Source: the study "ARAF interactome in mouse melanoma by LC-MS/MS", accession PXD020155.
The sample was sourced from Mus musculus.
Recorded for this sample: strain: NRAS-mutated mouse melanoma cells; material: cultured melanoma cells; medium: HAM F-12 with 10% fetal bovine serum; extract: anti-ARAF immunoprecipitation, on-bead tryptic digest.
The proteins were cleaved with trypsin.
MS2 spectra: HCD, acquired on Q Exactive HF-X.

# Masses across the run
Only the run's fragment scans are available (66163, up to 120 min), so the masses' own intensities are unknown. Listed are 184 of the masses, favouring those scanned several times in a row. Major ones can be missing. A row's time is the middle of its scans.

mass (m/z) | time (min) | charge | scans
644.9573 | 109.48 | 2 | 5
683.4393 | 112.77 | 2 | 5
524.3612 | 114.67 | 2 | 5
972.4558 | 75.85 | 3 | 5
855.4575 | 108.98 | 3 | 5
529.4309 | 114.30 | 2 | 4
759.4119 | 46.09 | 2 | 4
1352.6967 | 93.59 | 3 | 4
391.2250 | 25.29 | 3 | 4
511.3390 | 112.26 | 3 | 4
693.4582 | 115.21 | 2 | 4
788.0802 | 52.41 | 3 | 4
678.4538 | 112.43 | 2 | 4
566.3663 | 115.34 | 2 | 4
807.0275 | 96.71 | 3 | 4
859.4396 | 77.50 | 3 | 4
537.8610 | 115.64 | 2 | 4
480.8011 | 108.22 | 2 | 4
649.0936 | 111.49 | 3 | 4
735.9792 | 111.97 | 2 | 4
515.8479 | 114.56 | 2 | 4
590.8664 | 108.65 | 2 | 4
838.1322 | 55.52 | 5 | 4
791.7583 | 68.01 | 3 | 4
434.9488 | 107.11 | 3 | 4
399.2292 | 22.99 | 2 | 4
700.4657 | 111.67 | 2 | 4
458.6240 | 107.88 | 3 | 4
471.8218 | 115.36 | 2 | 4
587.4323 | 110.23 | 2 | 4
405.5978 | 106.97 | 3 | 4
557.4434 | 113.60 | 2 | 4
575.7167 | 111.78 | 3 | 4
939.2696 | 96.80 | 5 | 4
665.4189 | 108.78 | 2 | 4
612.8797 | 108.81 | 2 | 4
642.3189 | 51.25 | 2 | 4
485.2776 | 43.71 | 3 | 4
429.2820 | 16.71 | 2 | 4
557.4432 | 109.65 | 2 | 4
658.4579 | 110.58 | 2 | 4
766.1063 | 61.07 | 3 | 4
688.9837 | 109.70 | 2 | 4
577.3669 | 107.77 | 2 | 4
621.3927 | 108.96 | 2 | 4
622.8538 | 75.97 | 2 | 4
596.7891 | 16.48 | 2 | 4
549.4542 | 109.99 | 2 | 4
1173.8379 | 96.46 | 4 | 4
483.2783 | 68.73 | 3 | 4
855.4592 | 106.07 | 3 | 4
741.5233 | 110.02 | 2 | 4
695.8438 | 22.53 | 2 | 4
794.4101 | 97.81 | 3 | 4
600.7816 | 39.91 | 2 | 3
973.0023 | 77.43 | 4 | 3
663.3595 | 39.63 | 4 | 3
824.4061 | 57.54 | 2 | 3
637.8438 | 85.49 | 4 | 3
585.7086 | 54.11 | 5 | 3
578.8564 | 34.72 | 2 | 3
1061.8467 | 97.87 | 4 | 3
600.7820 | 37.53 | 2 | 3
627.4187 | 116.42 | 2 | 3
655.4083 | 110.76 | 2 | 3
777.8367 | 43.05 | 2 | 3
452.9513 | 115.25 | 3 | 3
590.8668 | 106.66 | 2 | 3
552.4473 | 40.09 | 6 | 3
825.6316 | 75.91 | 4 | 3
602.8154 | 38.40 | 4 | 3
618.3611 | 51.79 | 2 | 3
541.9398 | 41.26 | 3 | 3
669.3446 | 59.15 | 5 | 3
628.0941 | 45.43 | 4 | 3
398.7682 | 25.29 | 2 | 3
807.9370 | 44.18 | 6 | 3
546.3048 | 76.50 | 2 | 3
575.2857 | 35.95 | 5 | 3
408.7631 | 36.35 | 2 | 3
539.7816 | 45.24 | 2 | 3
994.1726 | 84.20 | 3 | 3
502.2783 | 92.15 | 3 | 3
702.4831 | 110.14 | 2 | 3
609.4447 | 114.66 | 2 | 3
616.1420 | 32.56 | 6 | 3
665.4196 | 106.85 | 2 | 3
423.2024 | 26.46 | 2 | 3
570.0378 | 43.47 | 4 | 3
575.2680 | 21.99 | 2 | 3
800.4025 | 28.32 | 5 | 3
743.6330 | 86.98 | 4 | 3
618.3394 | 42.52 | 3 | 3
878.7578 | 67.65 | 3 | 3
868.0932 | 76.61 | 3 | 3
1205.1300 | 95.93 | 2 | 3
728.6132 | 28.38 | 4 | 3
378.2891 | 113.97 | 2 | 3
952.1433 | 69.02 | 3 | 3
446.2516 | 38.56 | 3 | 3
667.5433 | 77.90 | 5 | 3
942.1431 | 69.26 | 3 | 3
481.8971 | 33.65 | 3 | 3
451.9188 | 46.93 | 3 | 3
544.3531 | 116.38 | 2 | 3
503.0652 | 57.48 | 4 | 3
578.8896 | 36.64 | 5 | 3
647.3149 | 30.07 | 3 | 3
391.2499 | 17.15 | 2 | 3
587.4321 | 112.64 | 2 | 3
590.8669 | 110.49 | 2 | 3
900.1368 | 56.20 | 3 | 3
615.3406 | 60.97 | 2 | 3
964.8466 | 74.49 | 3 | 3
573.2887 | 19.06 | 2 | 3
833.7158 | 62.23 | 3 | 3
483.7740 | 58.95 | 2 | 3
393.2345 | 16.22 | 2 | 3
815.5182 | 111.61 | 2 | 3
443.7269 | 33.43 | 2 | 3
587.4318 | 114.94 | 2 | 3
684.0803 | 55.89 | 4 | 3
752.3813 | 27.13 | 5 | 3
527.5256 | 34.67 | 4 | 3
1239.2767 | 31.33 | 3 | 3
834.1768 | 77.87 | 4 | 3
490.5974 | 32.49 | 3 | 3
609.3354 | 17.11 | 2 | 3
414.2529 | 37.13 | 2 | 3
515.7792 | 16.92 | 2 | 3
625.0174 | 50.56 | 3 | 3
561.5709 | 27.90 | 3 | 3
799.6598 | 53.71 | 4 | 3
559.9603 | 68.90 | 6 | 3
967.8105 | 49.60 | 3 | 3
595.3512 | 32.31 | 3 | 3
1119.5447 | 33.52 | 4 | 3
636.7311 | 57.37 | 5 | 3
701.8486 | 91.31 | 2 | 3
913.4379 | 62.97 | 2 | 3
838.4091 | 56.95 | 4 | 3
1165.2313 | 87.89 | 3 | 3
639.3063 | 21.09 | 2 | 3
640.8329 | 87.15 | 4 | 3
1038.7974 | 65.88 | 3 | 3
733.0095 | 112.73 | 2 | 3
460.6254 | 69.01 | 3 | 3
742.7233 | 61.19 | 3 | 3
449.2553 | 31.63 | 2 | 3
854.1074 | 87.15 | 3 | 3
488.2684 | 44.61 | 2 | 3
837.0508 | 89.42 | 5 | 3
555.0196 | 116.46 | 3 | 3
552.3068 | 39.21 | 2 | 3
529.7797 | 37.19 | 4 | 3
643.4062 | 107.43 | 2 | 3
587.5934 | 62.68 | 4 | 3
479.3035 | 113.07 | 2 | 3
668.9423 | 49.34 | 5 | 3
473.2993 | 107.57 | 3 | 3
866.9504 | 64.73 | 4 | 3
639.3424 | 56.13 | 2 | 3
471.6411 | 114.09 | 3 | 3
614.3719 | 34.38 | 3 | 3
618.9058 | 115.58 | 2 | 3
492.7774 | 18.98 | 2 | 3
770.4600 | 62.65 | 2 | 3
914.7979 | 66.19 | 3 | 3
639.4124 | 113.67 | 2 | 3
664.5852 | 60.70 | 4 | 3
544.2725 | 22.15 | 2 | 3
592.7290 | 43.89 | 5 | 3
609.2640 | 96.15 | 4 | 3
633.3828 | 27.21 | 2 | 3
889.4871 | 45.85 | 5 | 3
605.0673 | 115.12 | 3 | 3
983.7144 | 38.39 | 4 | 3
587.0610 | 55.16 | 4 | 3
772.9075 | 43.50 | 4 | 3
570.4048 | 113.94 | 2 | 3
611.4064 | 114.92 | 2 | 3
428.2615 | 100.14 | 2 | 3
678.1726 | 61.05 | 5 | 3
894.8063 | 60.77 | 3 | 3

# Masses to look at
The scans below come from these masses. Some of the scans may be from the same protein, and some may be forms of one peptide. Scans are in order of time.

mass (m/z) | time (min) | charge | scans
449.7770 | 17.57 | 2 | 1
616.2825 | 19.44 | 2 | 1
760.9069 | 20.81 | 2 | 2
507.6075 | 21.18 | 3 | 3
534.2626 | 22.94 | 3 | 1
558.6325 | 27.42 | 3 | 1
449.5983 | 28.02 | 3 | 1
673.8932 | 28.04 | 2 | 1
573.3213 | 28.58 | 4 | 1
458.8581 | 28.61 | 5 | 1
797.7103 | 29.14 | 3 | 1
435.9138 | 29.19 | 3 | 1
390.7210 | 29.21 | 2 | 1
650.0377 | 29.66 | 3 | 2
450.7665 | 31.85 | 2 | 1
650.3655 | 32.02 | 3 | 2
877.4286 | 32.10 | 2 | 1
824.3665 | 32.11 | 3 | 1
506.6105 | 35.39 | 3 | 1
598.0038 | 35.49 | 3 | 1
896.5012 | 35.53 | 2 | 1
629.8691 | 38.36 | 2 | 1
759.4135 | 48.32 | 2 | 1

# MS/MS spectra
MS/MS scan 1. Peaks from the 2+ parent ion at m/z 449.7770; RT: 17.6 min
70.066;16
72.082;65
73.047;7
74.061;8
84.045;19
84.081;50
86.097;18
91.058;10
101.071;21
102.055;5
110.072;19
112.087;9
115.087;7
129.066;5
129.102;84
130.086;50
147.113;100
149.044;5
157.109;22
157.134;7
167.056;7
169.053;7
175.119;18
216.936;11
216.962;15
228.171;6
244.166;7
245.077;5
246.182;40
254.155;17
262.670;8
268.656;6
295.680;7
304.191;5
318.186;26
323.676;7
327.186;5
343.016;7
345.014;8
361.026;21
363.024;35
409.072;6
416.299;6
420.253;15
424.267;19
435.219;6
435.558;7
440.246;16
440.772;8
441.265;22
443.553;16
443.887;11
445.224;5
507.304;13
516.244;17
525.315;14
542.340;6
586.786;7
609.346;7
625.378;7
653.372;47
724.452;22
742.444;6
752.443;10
Peak labels: 70.066 -> immonium P, 72.082 -> immonium V, 74.061 -> immonium T, 84.045 -> immonium Q-NH3, 84.081 -> immonium K-NH3, 101.071 -> immonium Q, 112.087 -> immonium R-NH3, 129.102 -> y1-H2O, 130.086 -> y1-NH3, 147.113 -> y1, 228.171 -> y2-H2O, 246.182 -> y2, 254.155 -> b5-H2O++, 318.186 -> b6-H2O++, 424.267 -> b4, 440.772 -> prec-H2O++, 441.265 -> prec-NH3++, 507.304 -> b5-H2O, 525.315 -> b5, 625.378 -> a6, 653.372 -> b6, 724.452 -> a7, 742.444 -> y7, 752.443 -> b7
Proposed peptides:
* RPVATQVK 98%

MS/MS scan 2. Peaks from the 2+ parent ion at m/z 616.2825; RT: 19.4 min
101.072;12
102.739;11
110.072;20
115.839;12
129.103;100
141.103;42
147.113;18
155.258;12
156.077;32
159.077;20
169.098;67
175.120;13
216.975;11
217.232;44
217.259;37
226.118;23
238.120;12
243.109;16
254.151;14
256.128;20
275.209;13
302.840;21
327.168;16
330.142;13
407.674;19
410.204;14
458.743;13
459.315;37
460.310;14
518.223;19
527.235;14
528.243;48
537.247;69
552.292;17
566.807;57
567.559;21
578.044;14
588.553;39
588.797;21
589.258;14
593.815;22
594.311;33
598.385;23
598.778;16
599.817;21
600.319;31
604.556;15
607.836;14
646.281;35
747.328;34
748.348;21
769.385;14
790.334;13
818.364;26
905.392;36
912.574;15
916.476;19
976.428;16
Peak labels: 110.072 -> immonium H, 156.077 -> y1, 159.077 -> b2, 238.120 -> b3-H2O, 243.109 -> y2, 256.128 -> b3, 327.168 -> b4, 330.142 -> y3, 518.223 -> y5, 528.243 -> y12-H2O++, 537.247 -> y12++, 589.258 -> y6, 646.281 -> y7, 747.328 -> y8, 818.364 -> y9, 905.392 -> y10, 976.428 -> y11
Proposed peptides:
* GTPASATGASTSSH 99%

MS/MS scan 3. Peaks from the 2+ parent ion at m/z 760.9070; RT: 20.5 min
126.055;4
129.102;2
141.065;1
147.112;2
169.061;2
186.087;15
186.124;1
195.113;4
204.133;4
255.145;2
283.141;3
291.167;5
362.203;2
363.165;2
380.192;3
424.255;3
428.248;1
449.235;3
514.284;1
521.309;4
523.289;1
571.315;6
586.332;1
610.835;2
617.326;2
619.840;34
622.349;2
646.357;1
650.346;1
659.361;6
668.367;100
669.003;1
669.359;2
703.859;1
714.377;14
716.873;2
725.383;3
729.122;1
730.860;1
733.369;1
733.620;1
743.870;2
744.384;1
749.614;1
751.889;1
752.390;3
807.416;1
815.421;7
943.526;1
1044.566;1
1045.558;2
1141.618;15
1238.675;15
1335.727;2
Peak labels: 129.102 -> y1-H2O, 147.112 -> y1, 169.061 -> b2-NH3, 186.087 -> b2, 186.124 -> y2-H2O, 195.113 -> internal-PP, 204.133 -> y2, 255.145 -> a3, 283.141 -> b3, 291.167 -> y3, 362.203 -> y4, 363.165 -> b4-NH3, 380.192 -> b4, 424.255 -> internal-PPTK, 428.248 -> internal-PTKT, 449.235 -> y5, 521.309 -> internal-PPPTK, 571.315 -> y12++, 610.835 -> y13-H2O++, 617.326 -> y7, 619.840 -> y13++, 659.361 -> y14-H2O++, 668.367 -> y14++, 714.377 -> y8, 716.873 -> y15-NH3++, 725.383 -> y15++, 752.390 -> prec-NH3++, 815.421 -> y9, 943.526 -> y10, 1044.566 -> y11, 1141.618 -> y12, 1238.675 -> y13, 1335.727 -> y14
Proposed peptides:
* ANPPPTKTPPASASGK 99%

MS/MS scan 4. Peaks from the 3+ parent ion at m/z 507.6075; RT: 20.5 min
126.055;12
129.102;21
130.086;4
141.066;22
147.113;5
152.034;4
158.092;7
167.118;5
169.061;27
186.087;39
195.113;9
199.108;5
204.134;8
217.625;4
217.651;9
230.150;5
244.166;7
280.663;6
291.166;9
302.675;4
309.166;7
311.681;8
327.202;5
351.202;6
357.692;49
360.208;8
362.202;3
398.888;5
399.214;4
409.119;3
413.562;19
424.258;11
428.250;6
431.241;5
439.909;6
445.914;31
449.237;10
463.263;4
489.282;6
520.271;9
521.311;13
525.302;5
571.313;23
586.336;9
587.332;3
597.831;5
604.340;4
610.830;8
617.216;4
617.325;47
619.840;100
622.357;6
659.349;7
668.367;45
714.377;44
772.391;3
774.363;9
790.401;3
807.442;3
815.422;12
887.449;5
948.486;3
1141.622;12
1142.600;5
The same neutral mass as scan 3, in a different charge state and at about the same time. Recurring here: that scan's y5, y7, y8, y9, y12, y12++, y13++ and y14++.
Peak labels: 129.102 -> y1-H2O, 130.086 -> y1-NH3, 147.113 -> y1, 158.092 -> a2, 167.118 -> internal-PP-CO, 169.061 -> b2-NH3, 186.087 -> b2, 195.113 -> internal-PP, 199.108 -> internal-PT, 204.134 -> y2, 230.150 -> internal-TK, 291.166 -> y3, 309.166 -> y7++, 327.202 -> internal-PTK, 357.692 -> y8++, 362.202 -> y4, 399.214 -> y9-H2O++, 413.562 -> y13+++, 424.258 -> internal-PPTK, 428.250 -> internal-PTKT, 445.914 -> y14+++, 449.237 -> y5, 463.263 -> y10-H2O++, 520.271 -> y6, 521.311 -> internal-PPPTK, 525.302 -> internal-PPTKT, 571.313 -> y12++, 610.830 -> y13-H2O++, 617.325 -> y7, 619.840 -> y13++, 622.357 -> internal-PPPTKT, 659.349 -> b14++, 668.367 -> y14++, 714.377 -> y8, 790.401 -> b8-NH3, 807.442 -> b8, 815.422 -> y9, 1141.622 -> y12
Proposed peptides:
* ANPPPTKTPPASASGK 99%

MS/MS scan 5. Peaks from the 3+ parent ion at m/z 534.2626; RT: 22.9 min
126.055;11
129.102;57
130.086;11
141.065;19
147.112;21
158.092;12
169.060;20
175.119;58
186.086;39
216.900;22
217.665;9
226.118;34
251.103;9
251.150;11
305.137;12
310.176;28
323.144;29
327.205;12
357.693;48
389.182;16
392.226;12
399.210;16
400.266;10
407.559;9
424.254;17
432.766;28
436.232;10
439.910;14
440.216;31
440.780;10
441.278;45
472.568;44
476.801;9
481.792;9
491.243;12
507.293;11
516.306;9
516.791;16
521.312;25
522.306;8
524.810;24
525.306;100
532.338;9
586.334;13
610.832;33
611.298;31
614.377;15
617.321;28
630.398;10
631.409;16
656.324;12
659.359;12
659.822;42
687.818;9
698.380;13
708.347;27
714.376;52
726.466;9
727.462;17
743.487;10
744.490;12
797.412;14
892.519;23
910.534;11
Compared with scan 4, this peptide measures about 79.97 Da heavier. Recurring here: scan 4's b2, y1, y7, y8 and y8++. Shifted by that mass, divided by the ion's charge: scan 4's y12++ to 611.298, y13++ to 659.822, y13+++ to 440.216, y14++ to 708.347, y14+++ to 472.568.
Peak labels: 129.102 -> y1-H2O, 130.086 -> y1-NH3, 147.112 -> y1, 158.092 -> a2, 169.060 -> b2-NH3, 186.086 -> b2, 327.205 -> internal-PTK, 357.693 -> y8++, 399.210 -> y9-H3PO4++, 424.254 -> internal-PPTK, 440.216 -> y13+++, 472.568 -> y14+++, 610.832 -> y13-H3PO4++, 611.298 -> y12++, 617.321 -> y7, 659.359 -> y14-H3PO4++, 659.822 -> y13++, 708.347 -> y14++, 714.376 -> y8, 797.412 -> y9-H3PO4
Proposed peptides:
* ANPPPTKT[Phospho]PPASASGK 85%
* ANPPPT[Phospho]KTPPASASGK 5%
Too few site-determining ions to place the modification firmly.

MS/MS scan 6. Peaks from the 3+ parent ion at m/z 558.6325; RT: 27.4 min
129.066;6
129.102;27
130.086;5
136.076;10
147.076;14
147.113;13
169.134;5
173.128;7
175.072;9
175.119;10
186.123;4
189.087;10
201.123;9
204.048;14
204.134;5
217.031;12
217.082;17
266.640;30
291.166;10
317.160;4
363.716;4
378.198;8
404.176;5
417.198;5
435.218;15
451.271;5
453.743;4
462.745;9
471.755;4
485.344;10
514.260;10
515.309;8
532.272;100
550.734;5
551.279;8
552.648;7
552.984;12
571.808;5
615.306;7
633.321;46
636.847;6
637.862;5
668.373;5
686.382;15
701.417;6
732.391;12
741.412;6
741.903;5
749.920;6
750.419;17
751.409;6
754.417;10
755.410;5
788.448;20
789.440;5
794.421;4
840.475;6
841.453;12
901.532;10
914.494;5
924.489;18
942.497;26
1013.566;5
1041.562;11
Peak labels: 129.102 -> y1-H2O, 130.086 -> y1-NH3, 147.076 -> a2, 147.113 -> y1, 173.128 -> internal-TV-CO, 175.072 -> b2, 186.123 -> y2-H2O, 189.087 -> internal-ST, 201.123 -> internal-TV, 204.134 -> y2, 266.640 -> y6++, 291.166 -> y3, 317.160 -> y7++, 378.198 -> y4, 435.218 -> y5, 462.745 -> b9-H2O++, 471.755 -> b9++, 514.260 -> y6-H2O, 532.272 -> y6, 571.808 -> b11++, 615.306 -> y7-H2O, 633.321 -> y7, 636.847 -> y13++, 686.382 -> y14++, 732.391 -> y8, 741.412 -> y15-H2O++, 741.903 -> y15-NH3++, 750.419 -> y15++, 754.417 -> b7, 841.453 -> b8, 924.489 -> b9-H2O, 942.497 -> b9, 1041.562 -> b10
Proposed peptides:
* SSQVRPVSTVTPGSSGK 99%
Likely co-fragmented peptide: SEISTDPKLK, charge 2, m/z 559.31; its peaks: 217.082 -> b2, 417.198 -> b4, 485.344 -> y4, 701.417 -> y6, 788.448 -> y7, 901.532 -> y8

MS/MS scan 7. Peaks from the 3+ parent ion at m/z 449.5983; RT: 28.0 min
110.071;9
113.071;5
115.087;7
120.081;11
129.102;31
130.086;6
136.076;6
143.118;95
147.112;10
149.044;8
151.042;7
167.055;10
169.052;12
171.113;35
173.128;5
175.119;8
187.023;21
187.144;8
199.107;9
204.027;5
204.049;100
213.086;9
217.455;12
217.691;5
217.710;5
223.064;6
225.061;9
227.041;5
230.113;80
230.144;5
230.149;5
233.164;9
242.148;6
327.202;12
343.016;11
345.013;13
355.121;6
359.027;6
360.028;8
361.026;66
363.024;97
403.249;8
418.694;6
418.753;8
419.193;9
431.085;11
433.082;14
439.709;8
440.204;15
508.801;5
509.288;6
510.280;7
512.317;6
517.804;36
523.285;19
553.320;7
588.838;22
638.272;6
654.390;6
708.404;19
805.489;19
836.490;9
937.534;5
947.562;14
Peak labels: 143.118 -> a2, 171.113 -> b2, 213.086 -> y2-NH3, 230.113 -> y2, 242.148 -> b3, 327.202 -> internal-PTK, 418.753 -> y8++, 508.801 -> y10-H2O++, 509.288 -> y10-NH3++, 512.317 -> internal-PTKGK, 517.804 -> y10++, 523.285 -> y5, 553.320 -> y11++, 588.838 -> y12++, 708.404 -> y7, 836.490 -> y8, 937.534 -> y9
Proposed peptides:
* AVAAPTKGKPPVPN 99%

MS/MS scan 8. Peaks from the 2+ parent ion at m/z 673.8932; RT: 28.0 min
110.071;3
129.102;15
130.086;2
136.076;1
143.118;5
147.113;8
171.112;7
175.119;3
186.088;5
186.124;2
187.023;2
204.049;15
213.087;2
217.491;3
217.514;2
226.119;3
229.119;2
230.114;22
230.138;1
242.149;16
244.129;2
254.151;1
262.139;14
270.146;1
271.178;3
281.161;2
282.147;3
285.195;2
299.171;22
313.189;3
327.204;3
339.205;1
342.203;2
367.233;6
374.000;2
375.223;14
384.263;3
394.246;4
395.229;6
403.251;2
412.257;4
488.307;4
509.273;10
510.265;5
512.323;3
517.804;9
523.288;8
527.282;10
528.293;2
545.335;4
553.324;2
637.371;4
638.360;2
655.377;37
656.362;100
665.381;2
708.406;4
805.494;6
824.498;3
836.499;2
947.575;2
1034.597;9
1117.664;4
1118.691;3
Same neutral mass as scan 7, at another charge and at about the same time. The peaks in common include scan 7's b2, b3, y2, y5, y7, y8, y10++ and y11++.
Peak labels: 143.118 -> a2, 171.112 -> b2, 213.087 -> y2-NH3, 230.114 -> y2, 242.149 -> b3, 270.146 -> internal-APT, 285.195 -> a4, 313.189 -> b4, 327.204 -> internal-PTK, 339.205 -> internal-VAAP, 517.804 -> y10++, 523.288 -> y5, 553.324 -> y11++, 665.381 -> prec-NH3++, 708.406 -> y7, 824.498 -> b9, 836.499 -> y8, 1034.597 -> y10, 1117.664 -> b12
Proposed peptides:
* AVAAPTKGKPPVPN 99%

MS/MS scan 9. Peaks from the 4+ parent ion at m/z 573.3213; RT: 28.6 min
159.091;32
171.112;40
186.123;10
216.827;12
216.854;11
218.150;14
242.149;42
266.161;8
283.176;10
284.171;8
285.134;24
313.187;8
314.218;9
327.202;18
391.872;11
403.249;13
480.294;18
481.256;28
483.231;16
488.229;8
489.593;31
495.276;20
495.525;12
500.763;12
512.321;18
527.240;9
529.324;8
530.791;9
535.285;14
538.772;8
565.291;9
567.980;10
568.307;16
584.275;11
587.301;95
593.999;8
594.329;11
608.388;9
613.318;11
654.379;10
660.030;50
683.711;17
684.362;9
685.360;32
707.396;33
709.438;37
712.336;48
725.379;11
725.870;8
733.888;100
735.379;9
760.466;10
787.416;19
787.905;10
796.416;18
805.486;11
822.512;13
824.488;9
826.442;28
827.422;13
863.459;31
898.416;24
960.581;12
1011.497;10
Relative to scan 8, the neutral mass is about 943.48 Da heavier. The peaks in common include that scan's b2, b3, b4 and b9.
Peak labels: 171.112 -> b2, 186.123 -> internal-KG, 242.149 -> b3, 283.176 -> internal-GKP, 313.187 -> b4, 314.218 -> internal-KGK, 327.202 -> internal-PTK, 391.872 -> y11+++, 481.256 -> y9++, 489.593 -> y14+++, 512.321 -> internal-PTKGK, 530.791 -> y21++++, 538.772 -> y10++, 587.301 -> y11++, 593.999 -> y17+++, 594.329 -> y17+++ isotope, 660.030 -> y19+++, 683.711 -> y20+++, 685.360 -> y13++, 707.396 -> y21+++, 725.379 -> y14-NH3++, 733.888 -> y14++, 824.488 -> b9, 826.442 -> y16++
Proposed peptides:
* AVAAPTKGKPPVPN[Deamidated]STVSARGQR 85%
* anything else 15%

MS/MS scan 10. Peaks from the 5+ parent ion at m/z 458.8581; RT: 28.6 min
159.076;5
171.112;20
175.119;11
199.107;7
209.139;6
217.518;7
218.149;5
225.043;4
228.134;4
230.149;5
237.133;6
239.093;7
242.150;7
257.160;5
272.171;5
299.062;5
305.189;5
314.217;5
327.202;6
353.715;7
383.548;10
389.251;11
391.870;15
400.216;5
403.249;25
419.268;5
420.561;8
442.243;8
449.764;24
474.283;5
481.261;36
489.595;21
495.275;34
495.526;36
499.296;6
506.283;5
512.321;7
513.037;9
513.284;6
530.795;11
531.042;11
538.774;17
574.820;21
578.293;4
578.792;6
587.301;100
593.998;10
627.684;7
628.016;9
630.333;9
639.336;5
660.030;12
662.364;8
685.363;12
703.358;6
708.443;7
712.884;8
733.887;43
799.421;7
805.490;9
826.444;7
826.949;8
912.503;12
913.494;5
Same neutral mass as scan 9, at another charge and at about the same time. Shared peaks include that scan's y11++, y11+++, y13++, y14++, y14+++, y16++, y17+++ and y19+++.
Peak labels: 159.076 -> internal-SA, 171.112 -> b2, 175.119 -> y1, 199.107 -> internal-PT, 230.149 -> internal-TK, 242.150 -> b3, 314.217 -> internal-KGK, 327.202 -> internal-PTK, 391.870 -> y11+++, 481.261 -> y9++, 489.595 -> y14+++, 512.321 -> internal-PTKGK, 538.774 -> y10++, 578.293 -> y11-H2O++, 578.792 -> y11-NH3++, 587.301 -> y11++, 593.998 -> y17+++, 627.684 -> y18+++, 628.016 -> y18+++ isotope, 660.030 -> y19+++, 685.363 -> y13++, 733.887 -> y14++, 826.444 -> y16++, 826.949 -> y16++ isotope
Proposed peptides:
* AVAAPTKGKPPVPN[Deamidated]STVSARGQR 98%

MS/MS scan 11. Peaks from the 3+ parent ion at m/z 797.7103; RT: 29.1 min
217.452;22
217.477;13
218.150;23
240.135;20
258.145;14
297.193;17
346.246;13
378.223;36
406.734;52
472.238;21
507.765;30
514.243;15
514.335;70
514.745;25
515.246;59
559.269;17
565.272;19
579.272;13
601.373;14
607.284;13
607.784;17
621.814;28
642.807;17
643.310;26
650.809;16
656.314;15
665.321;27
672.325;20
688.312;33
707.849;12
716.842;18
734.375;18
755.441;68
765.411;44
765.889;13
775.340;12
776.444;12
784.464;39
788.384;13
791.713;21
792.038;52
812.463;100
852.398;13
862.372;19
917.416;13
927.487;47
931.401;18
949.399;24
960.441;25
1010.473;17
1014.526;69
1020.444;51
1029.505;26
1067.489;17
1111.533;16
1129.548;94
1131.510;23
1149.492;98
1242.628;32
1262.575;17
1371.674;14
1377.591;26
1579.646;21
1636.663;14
Peak labels: 218.150 -> y2, 240.135 -> b2-H2O, 258.145 -> b2, 297.193 -> internal-PAK, 346.246 -> y3, 378.223 -> y8++, 406.734 -> y9++, 472.238 -> b4, 507.765 -> y11++, 514.335 -> y5, 559.269 -> b5, 565.272 -> y12++, 601.373 -> y6, 621.814 -> y13++, 688.312 -> b6, 755.441 -> y8, 775.340 -> b7, 791.713 -> prec-H2O+++, 792.038 -> prec-NH3+++, 812.463 -> y9, 852.398 -> y18++, 862.372 -> b8, 927.487 -> y10, 931.401 -> b9-H2O, 949.399 -> b9, 960.441 -> y20++, 1014.526 -> y11, 1020.444 -> b10, 1067.489 -> y22++, 1111.533 -> y12-H2O, 1129.548 -> y12, 1149.492 -> b11, 1242.628 -> y13, 1262.575 -> b12, 1371.674 -> y14, 1377.591 -> b13, 1579.646 -> b15, 1636.663 -> b16
Proposed peptides:
* KEDVSESSSAELDSDGPGSPAKAK 99%

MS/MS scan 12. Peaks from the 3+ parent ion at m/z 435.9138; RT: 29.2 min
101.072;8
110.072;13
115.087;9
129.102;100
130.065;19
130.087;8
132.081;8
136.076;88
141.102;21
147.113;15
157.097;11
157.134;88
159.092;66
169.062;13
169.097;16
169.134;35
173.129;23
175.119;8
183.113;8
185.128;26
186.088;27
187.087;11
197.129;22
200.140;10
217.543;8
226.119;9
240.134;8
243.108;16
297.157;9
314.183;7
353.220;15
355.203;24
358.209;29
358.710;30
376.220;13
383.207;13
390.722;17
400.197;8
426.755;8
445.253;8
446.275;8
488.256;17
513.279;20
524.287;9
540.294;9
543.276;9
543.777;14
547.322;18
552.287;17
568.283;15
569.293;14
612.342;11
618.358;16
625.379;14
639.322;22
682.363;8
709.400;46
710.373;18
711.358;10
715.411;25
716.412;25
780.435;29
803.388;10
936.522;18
Peak labels: 101.072 -> immonium Q, 110.072 -> immonium H, 129.102 -> y1-H2O, 130.087 -> y1-NH3, 147.113 -> y1, 157.134 -> a2, 185.128 -> b2, 243.108 -> internal-GQG, 355.203 -> y6++, 358.209 -> y3-H2O, 376.220 -> y3, 390.722 -> y7++, 513.279 -> y4, 524.287 -> y10-NH3++, 612.342 -> y5, 709.400 -> y6, 780.435 -> y7, 936.522 -> y9
Proposed peptides:
* ALGQGVAPVHTQK 99%

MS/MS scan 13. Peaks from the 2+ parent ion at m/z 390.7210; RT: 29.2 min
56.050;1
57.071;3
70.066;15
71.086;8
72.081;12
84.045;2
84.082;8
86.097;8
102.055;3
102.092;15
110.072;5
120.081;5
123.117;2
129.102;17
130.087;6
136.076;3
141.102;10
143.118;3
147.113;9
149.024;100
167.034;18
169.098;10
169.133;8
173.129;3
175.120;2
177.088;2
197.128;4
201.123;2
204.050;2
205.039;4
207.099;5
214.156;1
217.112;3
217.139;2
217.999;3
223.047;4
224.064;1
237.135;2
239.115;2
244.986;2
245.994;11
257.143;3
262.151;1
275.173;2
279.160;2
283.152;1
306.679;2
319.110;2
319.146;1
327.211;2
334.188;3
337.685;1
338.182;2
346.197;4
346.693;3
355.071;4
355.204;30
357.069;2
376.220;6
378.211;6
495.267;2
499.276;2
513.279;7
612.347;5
Compared with scan 12, this peptide measures about 525.29 Da lighter. Shared peaks include that scan's y1, y3, y4, y5 and y6++.
Peak labels: 70.066 -> immonium P, 72.081 -> immonium V, 84.045 -> immonium Q-NH3, 84.082 -> immonium K-NH3, 110.072 -> immonium H, 129.102 -> y1-H2O, 130.087 -> y1-NH3, 141.102 -> a2, 147.113 -> y1, 169.098 -> b2, 257.143 -> y4++, 275.173 -> y2, 306.679 -> y5++, 334.188 -> internal-PVH, 338.182 -> internal-VHT, 346.197 -> y6-H2O++, 346.693 -> y6-NH3++, 355.204 -> y6++, 376.220 -> y3, 495.267 -> y4-H2O, 513.279 -> y4, 612.347 -> y5
Proposed peptides:
* APVHTQK 99%

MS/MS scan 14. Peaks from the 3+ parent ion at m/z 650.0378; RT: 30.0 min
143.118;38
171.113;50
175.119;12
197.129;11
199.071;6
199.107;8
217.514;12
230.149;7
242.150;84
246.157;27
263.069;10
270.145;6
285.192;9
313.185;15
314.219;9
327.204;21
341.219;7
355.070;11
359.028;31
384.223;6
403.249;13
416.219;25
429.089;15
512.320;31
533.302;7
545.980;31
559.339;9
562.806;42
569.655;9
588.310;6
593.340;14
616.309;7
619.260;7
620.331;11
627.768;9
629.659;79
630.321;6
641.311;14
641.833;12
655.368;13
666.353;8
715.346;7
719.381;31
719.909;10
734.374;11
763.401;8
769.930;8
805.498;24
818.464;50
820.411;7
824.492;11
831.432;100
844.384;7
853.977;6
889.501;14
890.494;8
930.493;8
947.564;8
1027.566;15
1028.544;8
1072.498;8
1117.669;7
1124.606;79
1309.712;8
Against scan 7, the neutral mass is about 601.32 Da heavier. Shared peaks include that scan's b2 and b3. Moved by the same mass, divided by the ion's charge: that scan's y2 to 831.432 (y8 here), y5 to 1124.606 (y11 here), y7 to 1309.712 (y13 here), y10++ to 818.464 (y16++ here), y11++ to 853.977 (y17++ here).
Peak labels: 143.118 -> a2, 171.113 -> b2, 175.119 -> y1, 197.129 -> internal-PV, 199.107 -> internal-PT, 230.149 -> internal-TK, 242.150 -> b3, 246.157 -> y2, 270.145 -> internal-APT, 285.192 -> a4, 313.185 -> b4, 314.219 -> internal-KGK, 327.204 -> internal-PTK, 384.223 -> internal-PTKG, 416.219 -> y8++, 512.320 -> internal-PTKGK, 533.302 -> y5, 559.339 -> b12++, 562.806 -> y11++, 569.655 -> y17+++, 620.331 -> y6, 655.368 -> y13++, 734.374 -> y7, 769.930 -> y15++, 818.464 -> y16++, 824.492 -> b9, 831.432 -> y8, 853.977 -> y17++, 889.501 -> y18++, 930.493 -> y9, 1027.566 -> y10, 1117.669 -> b12, 1124.606 -> y11, 1309.712 -> y13
Proposed peptides:
* AVAAPTKGKPPVPNSTVSAR 99%

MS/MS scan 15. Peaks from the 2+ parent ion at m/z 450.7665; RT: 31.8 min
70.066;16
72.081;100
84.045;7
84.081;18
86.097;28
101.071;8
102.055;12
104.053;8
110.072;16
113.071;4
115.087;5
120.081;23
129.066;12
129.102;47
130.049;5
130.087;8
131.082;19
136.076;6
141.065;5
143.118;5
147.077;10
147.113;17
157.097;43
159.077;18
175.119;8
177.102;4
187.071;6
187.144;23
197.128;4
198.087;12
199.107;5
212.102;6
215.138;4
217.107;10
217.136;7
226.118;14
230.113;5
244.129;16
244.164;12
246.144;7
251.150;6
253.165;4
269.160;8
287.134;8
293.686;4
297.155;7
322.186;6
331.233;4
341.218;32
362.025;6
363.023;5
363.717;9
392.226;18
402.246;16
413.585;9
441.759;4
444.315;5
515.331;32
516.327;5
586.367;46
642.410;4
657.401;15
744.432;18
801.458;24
Peak labels: 72.081 -> immonium V, 84.045 -> immonium Q-NH3, 86.097 -> immonium L/I, 101.071 -> immonium Q, 129.066 -> y1-H2O, 129.102 -> a2, 130.049 -> y1-NH3, 131.082 -> internal-SA-CO, 141.065 -> internal-SA-H2O, 147.077 -> y1, 157.097 -> b2, 159.077 -> internal-SA, 212.102 -> internal-SAA-H2O, 226.118 -> b3-H2O, 230.113 -> internal-SAA, 244.129 -> b3, 246.144 -> y2, 287.134 -> internal-GSAA, 293.686 -> y5++, 297.155 -> b4-H2O, 363.717 -> y7-H2O++, 392.226 -> y8-H2O++, 402.246 -> y3, 441.759 -> prec-H2O++, 515.331 -> y4, 586.367 -> y5, 657.401 -> y6, 744.432 -> y7, 801.458 -> y8
Proposed peptides:
* VGSAALRVQ 99%

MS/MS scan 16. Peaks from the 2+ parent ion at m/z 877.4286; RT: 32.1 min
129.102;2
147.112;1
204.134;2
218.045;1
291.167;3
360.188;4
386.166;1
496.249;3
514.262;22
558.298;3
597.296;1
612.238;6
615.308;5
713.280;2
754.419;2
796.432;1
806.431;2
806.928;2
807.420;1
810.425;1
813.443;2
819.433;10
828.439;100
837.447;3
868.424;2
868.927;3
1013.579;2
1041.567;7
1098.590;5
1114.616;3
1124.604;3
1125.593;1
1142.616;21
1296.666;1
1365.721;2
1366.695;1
Compared with scan 6, the neutral mass is about 79.97 Da heavier. Shared peaks include scan 6's b7, b10, y1, y2 and y3. Shifted by that mass: scan 6's y6 to 612.238, y7 to 713.280.
Peak labels: 129.102 -> y1-H2O, 147.112 -> y1, 204.134 -> y2, 291.167 -> y3, 360.188 -> y4-H3PO4, 514.262 -> y6-H3PO4, 558.298 -> b5, 612.238 -> y6, 615.308 -> y7-H3PO4, 713.280 -> y7, 754.419 -> b7, 828.439 -> prec-H3PO4++, 868.424 -> prec-H2O++, 868.927 -> prec-H2O++ isotope, 1013.579 -> a10, 1041.567 -> b10, 1114.616 -> a11, 1124.604 -> b11-H2O, 1125.593 -> b11-NH3, 1142.616 -> b11, 1365.721 -> b14-H3PO4
Proposed peptides:
* SSQVRPVSTVTPGS[Phospho]SGK 95%

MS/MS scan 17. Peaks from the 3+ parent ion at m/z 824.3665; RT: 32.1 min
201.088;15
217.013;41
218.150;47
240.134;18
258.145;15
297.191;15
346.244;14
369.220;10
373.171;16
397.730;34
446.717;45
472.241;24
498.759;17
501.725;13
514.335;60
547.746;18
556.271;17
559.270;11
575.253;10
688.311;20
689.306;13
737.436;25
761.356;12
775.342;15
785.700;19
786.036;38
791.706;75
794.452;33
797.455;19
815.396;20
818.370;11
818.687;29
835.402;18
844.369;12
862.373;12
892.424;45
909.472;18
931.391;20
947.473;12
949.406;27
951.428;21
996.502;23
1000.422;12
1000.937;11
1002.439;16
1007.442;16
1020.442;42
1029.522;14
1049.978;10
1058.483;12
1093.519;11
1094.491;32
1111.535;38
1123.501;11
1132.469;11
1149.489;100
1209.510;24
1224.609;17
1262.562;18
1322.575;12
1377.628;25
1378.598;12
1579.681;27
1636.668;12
Against scan 11, this peptide measures about 79.97 Da heavier. Shared peaks include that scan's b9, b10, b11, b12, b16, y2, y3 and y5. Moved by the same mass, divided by the ion's charge: scan 11's y8 to 835.402, y9 to 892.424, y9++ to 446.717, y10 to 1007.442, y11 to 1094.491.
Peak labels: 201.088 -> internal-AE, 218.150 -> y2, 240.134 -> b2-H2O, 258.145 -> b2, 297.191 -> internal-PAK, 346.244 -> y3, 369.220 -> y8-H3PO4++, 373.171 -> b3, 397.730 -> y9-H3PO4++, 446.717 -> y9++, 472.241 -> b4, 498.759 -> y11-H3PO4++, 501.725 -> b10-H2O++, 514.335 -> y5, 547.746 -> y11++, 556.271 -> y12-H3PO4++, 559.270 -> b5, 575.253 -> b11++, 688.311 -> b6, 689.306 -> b13++, 737.436 -> y8-H3PO4, 775.342 -> b7, 791.706 -> prec-H3PO4+++, 794.452 -> y9-H3PO4, 818.370 -> prec-H2O+++, 818.687 -> prec-NH3+++, 835.402 -> y8, 844.369 -> b8-H2O, 862.373 -> b8, 892.424 -> y9, 909.472 -> y10-H3PO4, 931.391 -> b9-H2O, 949.406 -> b9, 951.428 -> y20-H3PO4++, 996.502 -> y11-H3PO4, 1000.422 -> y20++, 1002.439 -> b10-H2O, 1007.442 -> y10, 1020.442 -> b10, 1049.978 -> y21++, 1058.483 -> y22-H3PO4++, 1094.491 -> y11, 1111.535 -> y12-H3PO4, 1132.469 -> b11-NH3, 1149.489 -> b11, 1209.510 -> y12, 1224.609 -> y13-H3PO4, 1262.562 -> b12, 1322.575 -> y13, 1579.681 -> b15, 1636.668 -> b16
Proposed peptides:
* KEDVSESSSAELDSDGPGS[Phospho]PAKAK 98%

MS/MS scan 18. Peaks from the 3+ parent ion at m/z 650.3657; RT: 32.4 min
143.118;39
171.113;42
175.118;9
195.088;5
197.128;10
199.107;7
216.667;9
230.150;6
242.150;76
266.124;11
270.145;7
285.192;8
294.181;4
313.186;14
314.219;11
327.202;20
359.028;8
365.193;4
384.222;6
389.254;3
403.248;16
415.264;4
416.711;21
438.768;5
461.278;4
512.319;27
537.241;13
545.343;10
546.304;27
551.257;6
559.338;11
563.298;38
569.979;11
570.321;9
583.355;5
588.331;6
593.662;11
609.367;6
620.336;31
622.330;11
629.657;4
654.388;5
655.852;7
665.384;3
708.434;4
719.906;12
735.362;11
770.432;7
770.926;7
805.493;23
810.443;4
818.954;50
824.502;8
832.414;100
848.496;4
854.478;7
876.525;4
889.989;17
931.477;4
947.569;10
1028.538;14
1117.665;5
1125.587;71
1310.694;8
Relative to scan 14, the neutral mass is about 0.98 Da heavier. Shared peaks include scan 14's b2, b3, b4, b9, b12, b12++, y1 and y6. Shifted by that mass, divided by the ion's charge: scan 14's y7 to 735.362, y8 to 832.414, y8++ to 416.711, y9 to 931.477, y10 to 1028.538.
Peak labels: 143.118 -> a2, 171.113 -> b2, 175.118 -> y1, 197.128 -> internal-PV, 199.107 -> internal-PT, 230.150 -> internal-TK, 242.150 -> b3, 270.145 -> internal-APT, 285.192 -> a4, 294.181 -> internal-PPV, 313.186 -> b4, 314.219 -> internal-KGK, 327.202 -> internal-PTK, 384.222 -> internal-PTKG, 415.264 -> internal-TKGK, 416.711 -> y8++, 461.278 -> b10++, 512.319 -> internal-PTKGK, 559.338 -> b12++, 563.298 -> y11++, 569.979 -> y17+++, 593.662 -> y18+++, 609.367 -> internal-PTKGKP, 620.336 -> y6, 655.852 -> y13++, 665.384 -> b14++, 719.906 -> y14++, 735.362 -> y7, 770.432 -> y15++, 810.443 -> y16-NH3++, 818.954 -> y16++, 824.502 -> b9, 832.414 -> y8, 854.478 -> y17++, 889.989 -> y18++, 931.477 -> y9, 1028.538 -> y10, 1117.665 -> b12, 1125.587 -> y11, 1310.694 -> y13
Proposed peptides:
* AVAAPTKGKPPVPN[Deamidated]STVSAR 99%

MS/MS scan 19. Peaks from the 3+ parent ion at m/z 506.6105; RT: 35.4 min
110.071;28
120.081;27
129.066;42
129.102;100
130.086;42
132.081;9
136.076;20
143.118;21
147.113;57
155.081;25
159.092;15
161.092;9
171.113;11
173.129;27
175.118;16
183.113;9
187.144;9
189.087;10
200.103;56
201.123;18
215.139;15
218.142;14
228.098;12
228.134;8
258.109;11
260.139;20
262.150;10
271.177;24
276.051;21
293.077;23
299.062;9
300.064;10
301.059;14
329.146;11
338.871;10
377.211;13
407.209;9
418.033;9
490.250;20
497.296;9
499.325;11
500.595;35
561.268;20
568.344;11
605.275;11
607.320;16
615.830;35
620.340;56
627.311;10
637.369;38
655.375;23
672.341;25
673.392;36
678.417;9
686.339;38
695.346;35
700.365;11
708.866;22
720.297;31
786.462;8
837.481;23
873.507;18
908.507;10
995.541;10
Peak labels: 129.066 -> b2, 129.102 -> y1-H2O, 130.086 -> y1-NH3, 147.113 -> y1, 200.103 -> b3, 201.123 -> y2-NH3, 228.134 -> internal-GAV, 499.325 -> y5, 568.344 -> y6-H2O, 627.311 -> b8-H2O, 655.375 -> y7-H2O, 673.392 -> y7, 873.507 -> y9
Proposed peptides:
* AGAVTSSASLSSPALAK 90%

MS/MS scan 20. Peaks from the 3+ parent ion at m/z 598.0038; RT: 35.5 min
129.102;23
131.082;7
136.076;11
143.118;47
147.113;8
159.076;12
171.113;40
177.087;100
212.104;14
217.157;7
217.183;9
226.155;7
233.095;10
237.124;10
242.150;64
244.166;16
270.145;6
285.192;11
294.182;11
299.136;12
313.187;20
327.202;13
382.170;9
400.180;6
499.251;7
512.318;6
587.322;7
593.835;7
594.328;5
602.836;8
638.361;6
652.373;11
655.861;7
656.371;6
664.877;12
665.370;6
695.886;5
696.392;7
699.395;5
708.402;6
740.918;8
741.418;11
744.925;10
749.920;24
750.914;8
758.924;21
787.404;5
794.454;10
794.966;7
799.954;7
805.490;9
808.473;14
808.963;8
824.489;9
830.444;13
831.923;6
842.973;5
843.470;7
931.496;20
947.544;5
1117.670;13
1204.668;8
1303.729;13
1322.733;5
Relative to scan 14, the neutral mass is about 156.10 Da lighter. Shared peaks include scan 14's b2, b3, b4, b9 and b12.
Peak labels: 143.118 -> a2, 159.076 -> y2-H2O, 171.113 -> b2, 177.087 -> y2, 212.104 -> internal-PN, 226.155 -> internal-KP, 242.150 -> b3, 270.145 -> internal-APT, 285.192 -> a4, 294.182 -> internal-PPV, 299.136 -> internal-PNS, 313.187 -> b4, 327.202 -> internal-PTK, 400.180 -> internal-PNST, 499.251 -> internal-PNSTV, 512.318 -> internal-PTKGK, 656.371 -> b14-NH3++, 664.877 -> b14++, 696.392 -> b8, 699.395 -> b15-H2O++, 708.402 -> b15++, 749.920 -> b16-H2O++, 758.924 -> b16++, 799.954 -> b17-NH3++, 808.473 -> b17++, 824.489 -> b9, 842.973 -> b18-H2O++, 843.470 -> b18-NH3++, 1117.670 -> b12
Proposed peptides:
* AVAAPTKGKPPVPNSTVSA 99%

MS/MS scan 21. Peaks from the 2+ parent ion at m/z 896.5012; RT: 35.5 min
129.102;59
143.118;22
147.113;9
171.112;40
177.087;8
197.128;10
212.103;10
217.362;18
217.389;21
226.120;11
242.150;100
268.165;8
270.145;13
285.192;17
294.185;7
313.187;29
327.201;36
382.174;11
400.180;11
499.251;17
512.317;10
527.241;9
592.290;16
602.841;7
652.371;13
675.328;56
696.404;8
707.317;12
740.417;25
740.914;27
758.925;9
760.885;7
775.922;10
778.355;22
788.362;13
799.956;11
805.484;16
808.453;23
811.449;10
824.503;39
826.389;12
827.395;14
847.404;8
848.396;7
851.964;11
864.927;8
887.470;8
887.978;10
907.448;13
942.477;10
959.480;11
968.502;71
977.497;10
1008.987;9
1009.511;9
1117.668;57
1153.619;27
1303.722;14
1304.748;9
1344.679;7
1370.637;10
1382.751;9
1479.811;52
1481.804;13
Same neutral mass as scan 20, in a different charge state and at about the same time. The peaks in common include that scan's b2, b3, b4, b8, b9, b12, b16++ and y2.
Peak labels: 143.118 -> a2, 171.112 -> b2, 177.087 -> y2, 197.128 -> internal-PV, 212.103 -> internal-PN, 242.150 -> b3, 270.145 -> internal-APT, 285.192 -> a4, 313.187 -> b4, 327.201 -> internal-PTK, 400.180 -> internal-PNST, 499.251 -> internal-PNSTV, 512.317 -> internal-PTKGK, 675.328 -> y7, 696.404 -> b8, 740.417 -> y15++, 740.914 -> y15++ isotope, 758.925 -> b16++, 775.922 -> y16++, 799.956 -> b17-NH3++, 808.453 -> b17++, 811.449 -> y17++, 824.503 -> b9, 887.978 -> prec-NH3++, 968.502 -> y10, 1117.668 -> b12, 1153.619 -> y12, 1382.751 -> y14, 1479.811 -> y15
Proposed peptides:
* AVAAPTKGKPPVPNSTVSA 99%

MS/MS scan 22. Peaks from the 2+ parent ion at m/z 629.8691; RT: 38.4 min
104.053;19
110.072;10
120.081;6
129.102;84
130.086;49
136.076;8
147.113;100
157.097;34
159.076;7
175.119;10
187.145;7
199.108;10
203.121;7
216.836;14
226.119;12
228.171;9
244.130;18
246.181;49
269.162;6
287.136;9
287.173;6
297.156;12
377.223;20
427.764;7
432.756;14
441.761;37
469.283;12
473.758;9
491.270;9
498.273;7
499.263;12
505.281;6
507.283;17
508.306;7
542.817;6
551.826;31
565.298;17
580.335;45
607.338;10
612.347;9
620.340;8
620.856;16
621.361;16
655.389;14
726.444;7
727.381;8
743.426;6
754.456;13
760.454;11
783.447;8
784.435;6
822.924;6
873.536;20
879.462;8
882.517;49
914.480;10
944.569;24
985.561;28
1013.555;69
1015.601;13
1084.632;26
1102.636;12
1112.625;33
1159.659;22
Relative to scan 15, this peptide measures about 358.21 Da heavier. Shared peaks include that scan's b2 and b3. Shifted by that mass: scan 15's y1 to 505.281 (y4 here), y3 to 760.454 (y6 here), y4 to 873.536 (y7 here), y5 to 944.569 (y8 here), y6 to 1015.601 (y9 here).
Peak labels: 104.053 -> immonium M, 129.102 -> a2, 130.086 -> y1-NH3, 147.113 -> y1, 157.097 -> b2, 159.076 -> internal-SA, 226.119 -> b3-H2O, 228.171 -> y2-H2O, 244.130 -> b3, 246.181 -> y2, 287.136 -> internal-GSAA, 297.156 -> b4-H2O, 377.223 -> y3, 432.756 -> b9-H2O++, 441.761 -> b9++, 498.273 -> b10-H2O++, 505.281 -> y4, 507.283 -> b10++, 508.306 -> y9++, 542.817 -> y10-H2O++, 551.826 -> y10++, 580.335 -> y11++, 621.361 -> prec-NH3++, 655.389 -> b7, 743.426 -> y6-NH3, 754.456 -> b8, 760.454 -> y6, 873.536 -> y7, 882.517 -> b9, 944.569 -> y8, 985.561 -> a10, 1013.555 -> b10, 1015.601 -> y9, 1084.632 -> y10-H2O, 1102.636 -> y10, 1112.625 -> b11, 1159.659 -> y11
Proposed peptides:
* VGSAALRVQMVK 99%

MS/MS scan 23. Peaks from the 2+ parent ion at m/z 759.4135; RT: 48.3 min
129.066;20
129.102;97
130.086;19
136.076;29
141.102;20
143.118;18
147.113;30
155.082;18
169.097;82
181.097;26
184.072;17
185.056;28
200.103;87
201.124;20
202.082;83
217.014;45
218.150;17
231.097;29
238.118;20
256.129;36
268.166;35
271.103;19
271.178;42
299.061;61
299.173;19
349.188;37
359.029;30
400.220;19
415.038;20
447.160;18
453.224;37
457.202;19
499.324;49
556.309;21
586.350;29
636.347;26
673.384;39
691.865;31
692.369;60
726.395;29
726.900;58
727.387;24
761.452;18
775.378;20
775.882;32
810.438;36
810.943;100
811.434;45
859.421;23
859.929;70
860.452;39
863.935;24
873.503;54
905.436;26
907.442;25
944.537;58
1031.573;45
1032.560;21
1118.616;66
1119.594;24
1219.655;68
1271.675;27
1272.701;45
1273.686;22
The same neutral mass as scan 19, in a different charge state, but 13 min later. Recurring here: scan 19's b2, b3, y1, y5, y7 and y9.
Peak labels: 129.066 -> b2, 129.102 -> y1-H2O, 130.086 -> y1-NH3, 147.113 -> y1, 200.103 -> b3, 201.124 -> y2-NH3, 218.150 -> y2, 238.118 -> internal-SPA-H2O, 256.129 -> internal-SPA, 271.178 -> a4, 299.173 -> b4, 400.220 -> b5, 499.324 -> y5, 586.350 -> y6, 673.384 -> y7, 873.503 -> y9, 944.537 -> y10, 1031.573 -> y11, 1118.616 -> y12, 1219.655 -> y13
Proposed peptides:
* AGAVTSSASLSSPALAK 99%

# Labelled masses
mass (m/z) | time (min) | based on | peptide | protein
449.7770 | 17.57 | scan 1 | RPVATQVK | Tcof1
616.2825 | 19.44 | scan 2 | GTPASATGASTSSH | Tcof1
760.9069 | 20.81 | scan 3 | ANPPPTKTPPASASGK | Tcof1
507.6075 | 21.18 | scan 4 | ANPPPTKTPPASASGK | Tcof1
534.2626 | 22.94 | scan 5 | ANPPPTKT[Phospho]PPASASGK (site uncertain) | Tcof1
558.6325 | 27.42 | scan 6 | SSQVRPVSTVTPGSSGK | Tcof1
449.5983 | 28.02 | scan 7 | AVAAPTKGKPPVPN | Tcof1
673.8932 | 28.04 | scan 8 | AVAAPTKGKPPVPN | Tcof1
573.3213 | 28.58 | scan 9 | AVAAPTKGKPPVPN[Deamidated]STVSARGQR | Tcof1
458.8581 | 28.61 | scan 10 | AVAAPTKGKPPVPN[Deamidated]STVSARGQR | Tcof1
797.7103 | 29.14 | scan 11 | KEDVSESSSAELDSDGPGSPAKAK | Tcof1
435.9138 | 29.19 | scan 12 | ALGQGVAPVHTQK | Tcof1
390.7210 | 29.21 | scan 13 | APVHTQK | Tcof1
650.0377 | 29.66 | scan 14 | AVAAPTKGKPPVPNSTVSAR | Tcof1
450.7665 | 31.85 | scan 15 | VGSAALRVQ | Tcof1
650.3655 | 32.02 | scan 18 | AVAAPTKGKPPVPN[Deamidated]STVSAR | Tcof1
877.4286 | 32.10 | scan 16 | SSQVRPVSTVTPGS[Phospho]SGK | Tcof1
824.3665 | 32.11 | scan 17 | KEDVSESSSAELDSDGPGS[Phospho]PAKAK | Tcof1
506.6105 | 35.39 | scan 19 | AGAVTSSASLSSPALAK | Tcof1
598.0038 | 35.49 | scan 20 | AVAAPTKGKPPVPNSTVSA | Tcof1
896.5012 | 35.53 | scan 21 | AVAAPTKGKPPVPNSTVSA | Tcof1
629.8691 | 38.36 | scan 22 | VGSAALRVQMVK | Tcof1
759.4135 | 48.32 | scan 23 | AGAVTSSASLSSPALAK | Tcof1

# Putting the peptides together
- Scans 1, 2, 3, 4, 5, 6, 7, 8, 9, 10, 11, 12, 13, 14, 15, 16, 17, 18, 19, 20, 21, 22 and 23: 14 peptides of Treacle protein (Tcof1, O08784). These scans cover residues 443-459, 469-504, 514-521, 566-579, 582-598, 637-649 and 692-730 of its 1320 residues.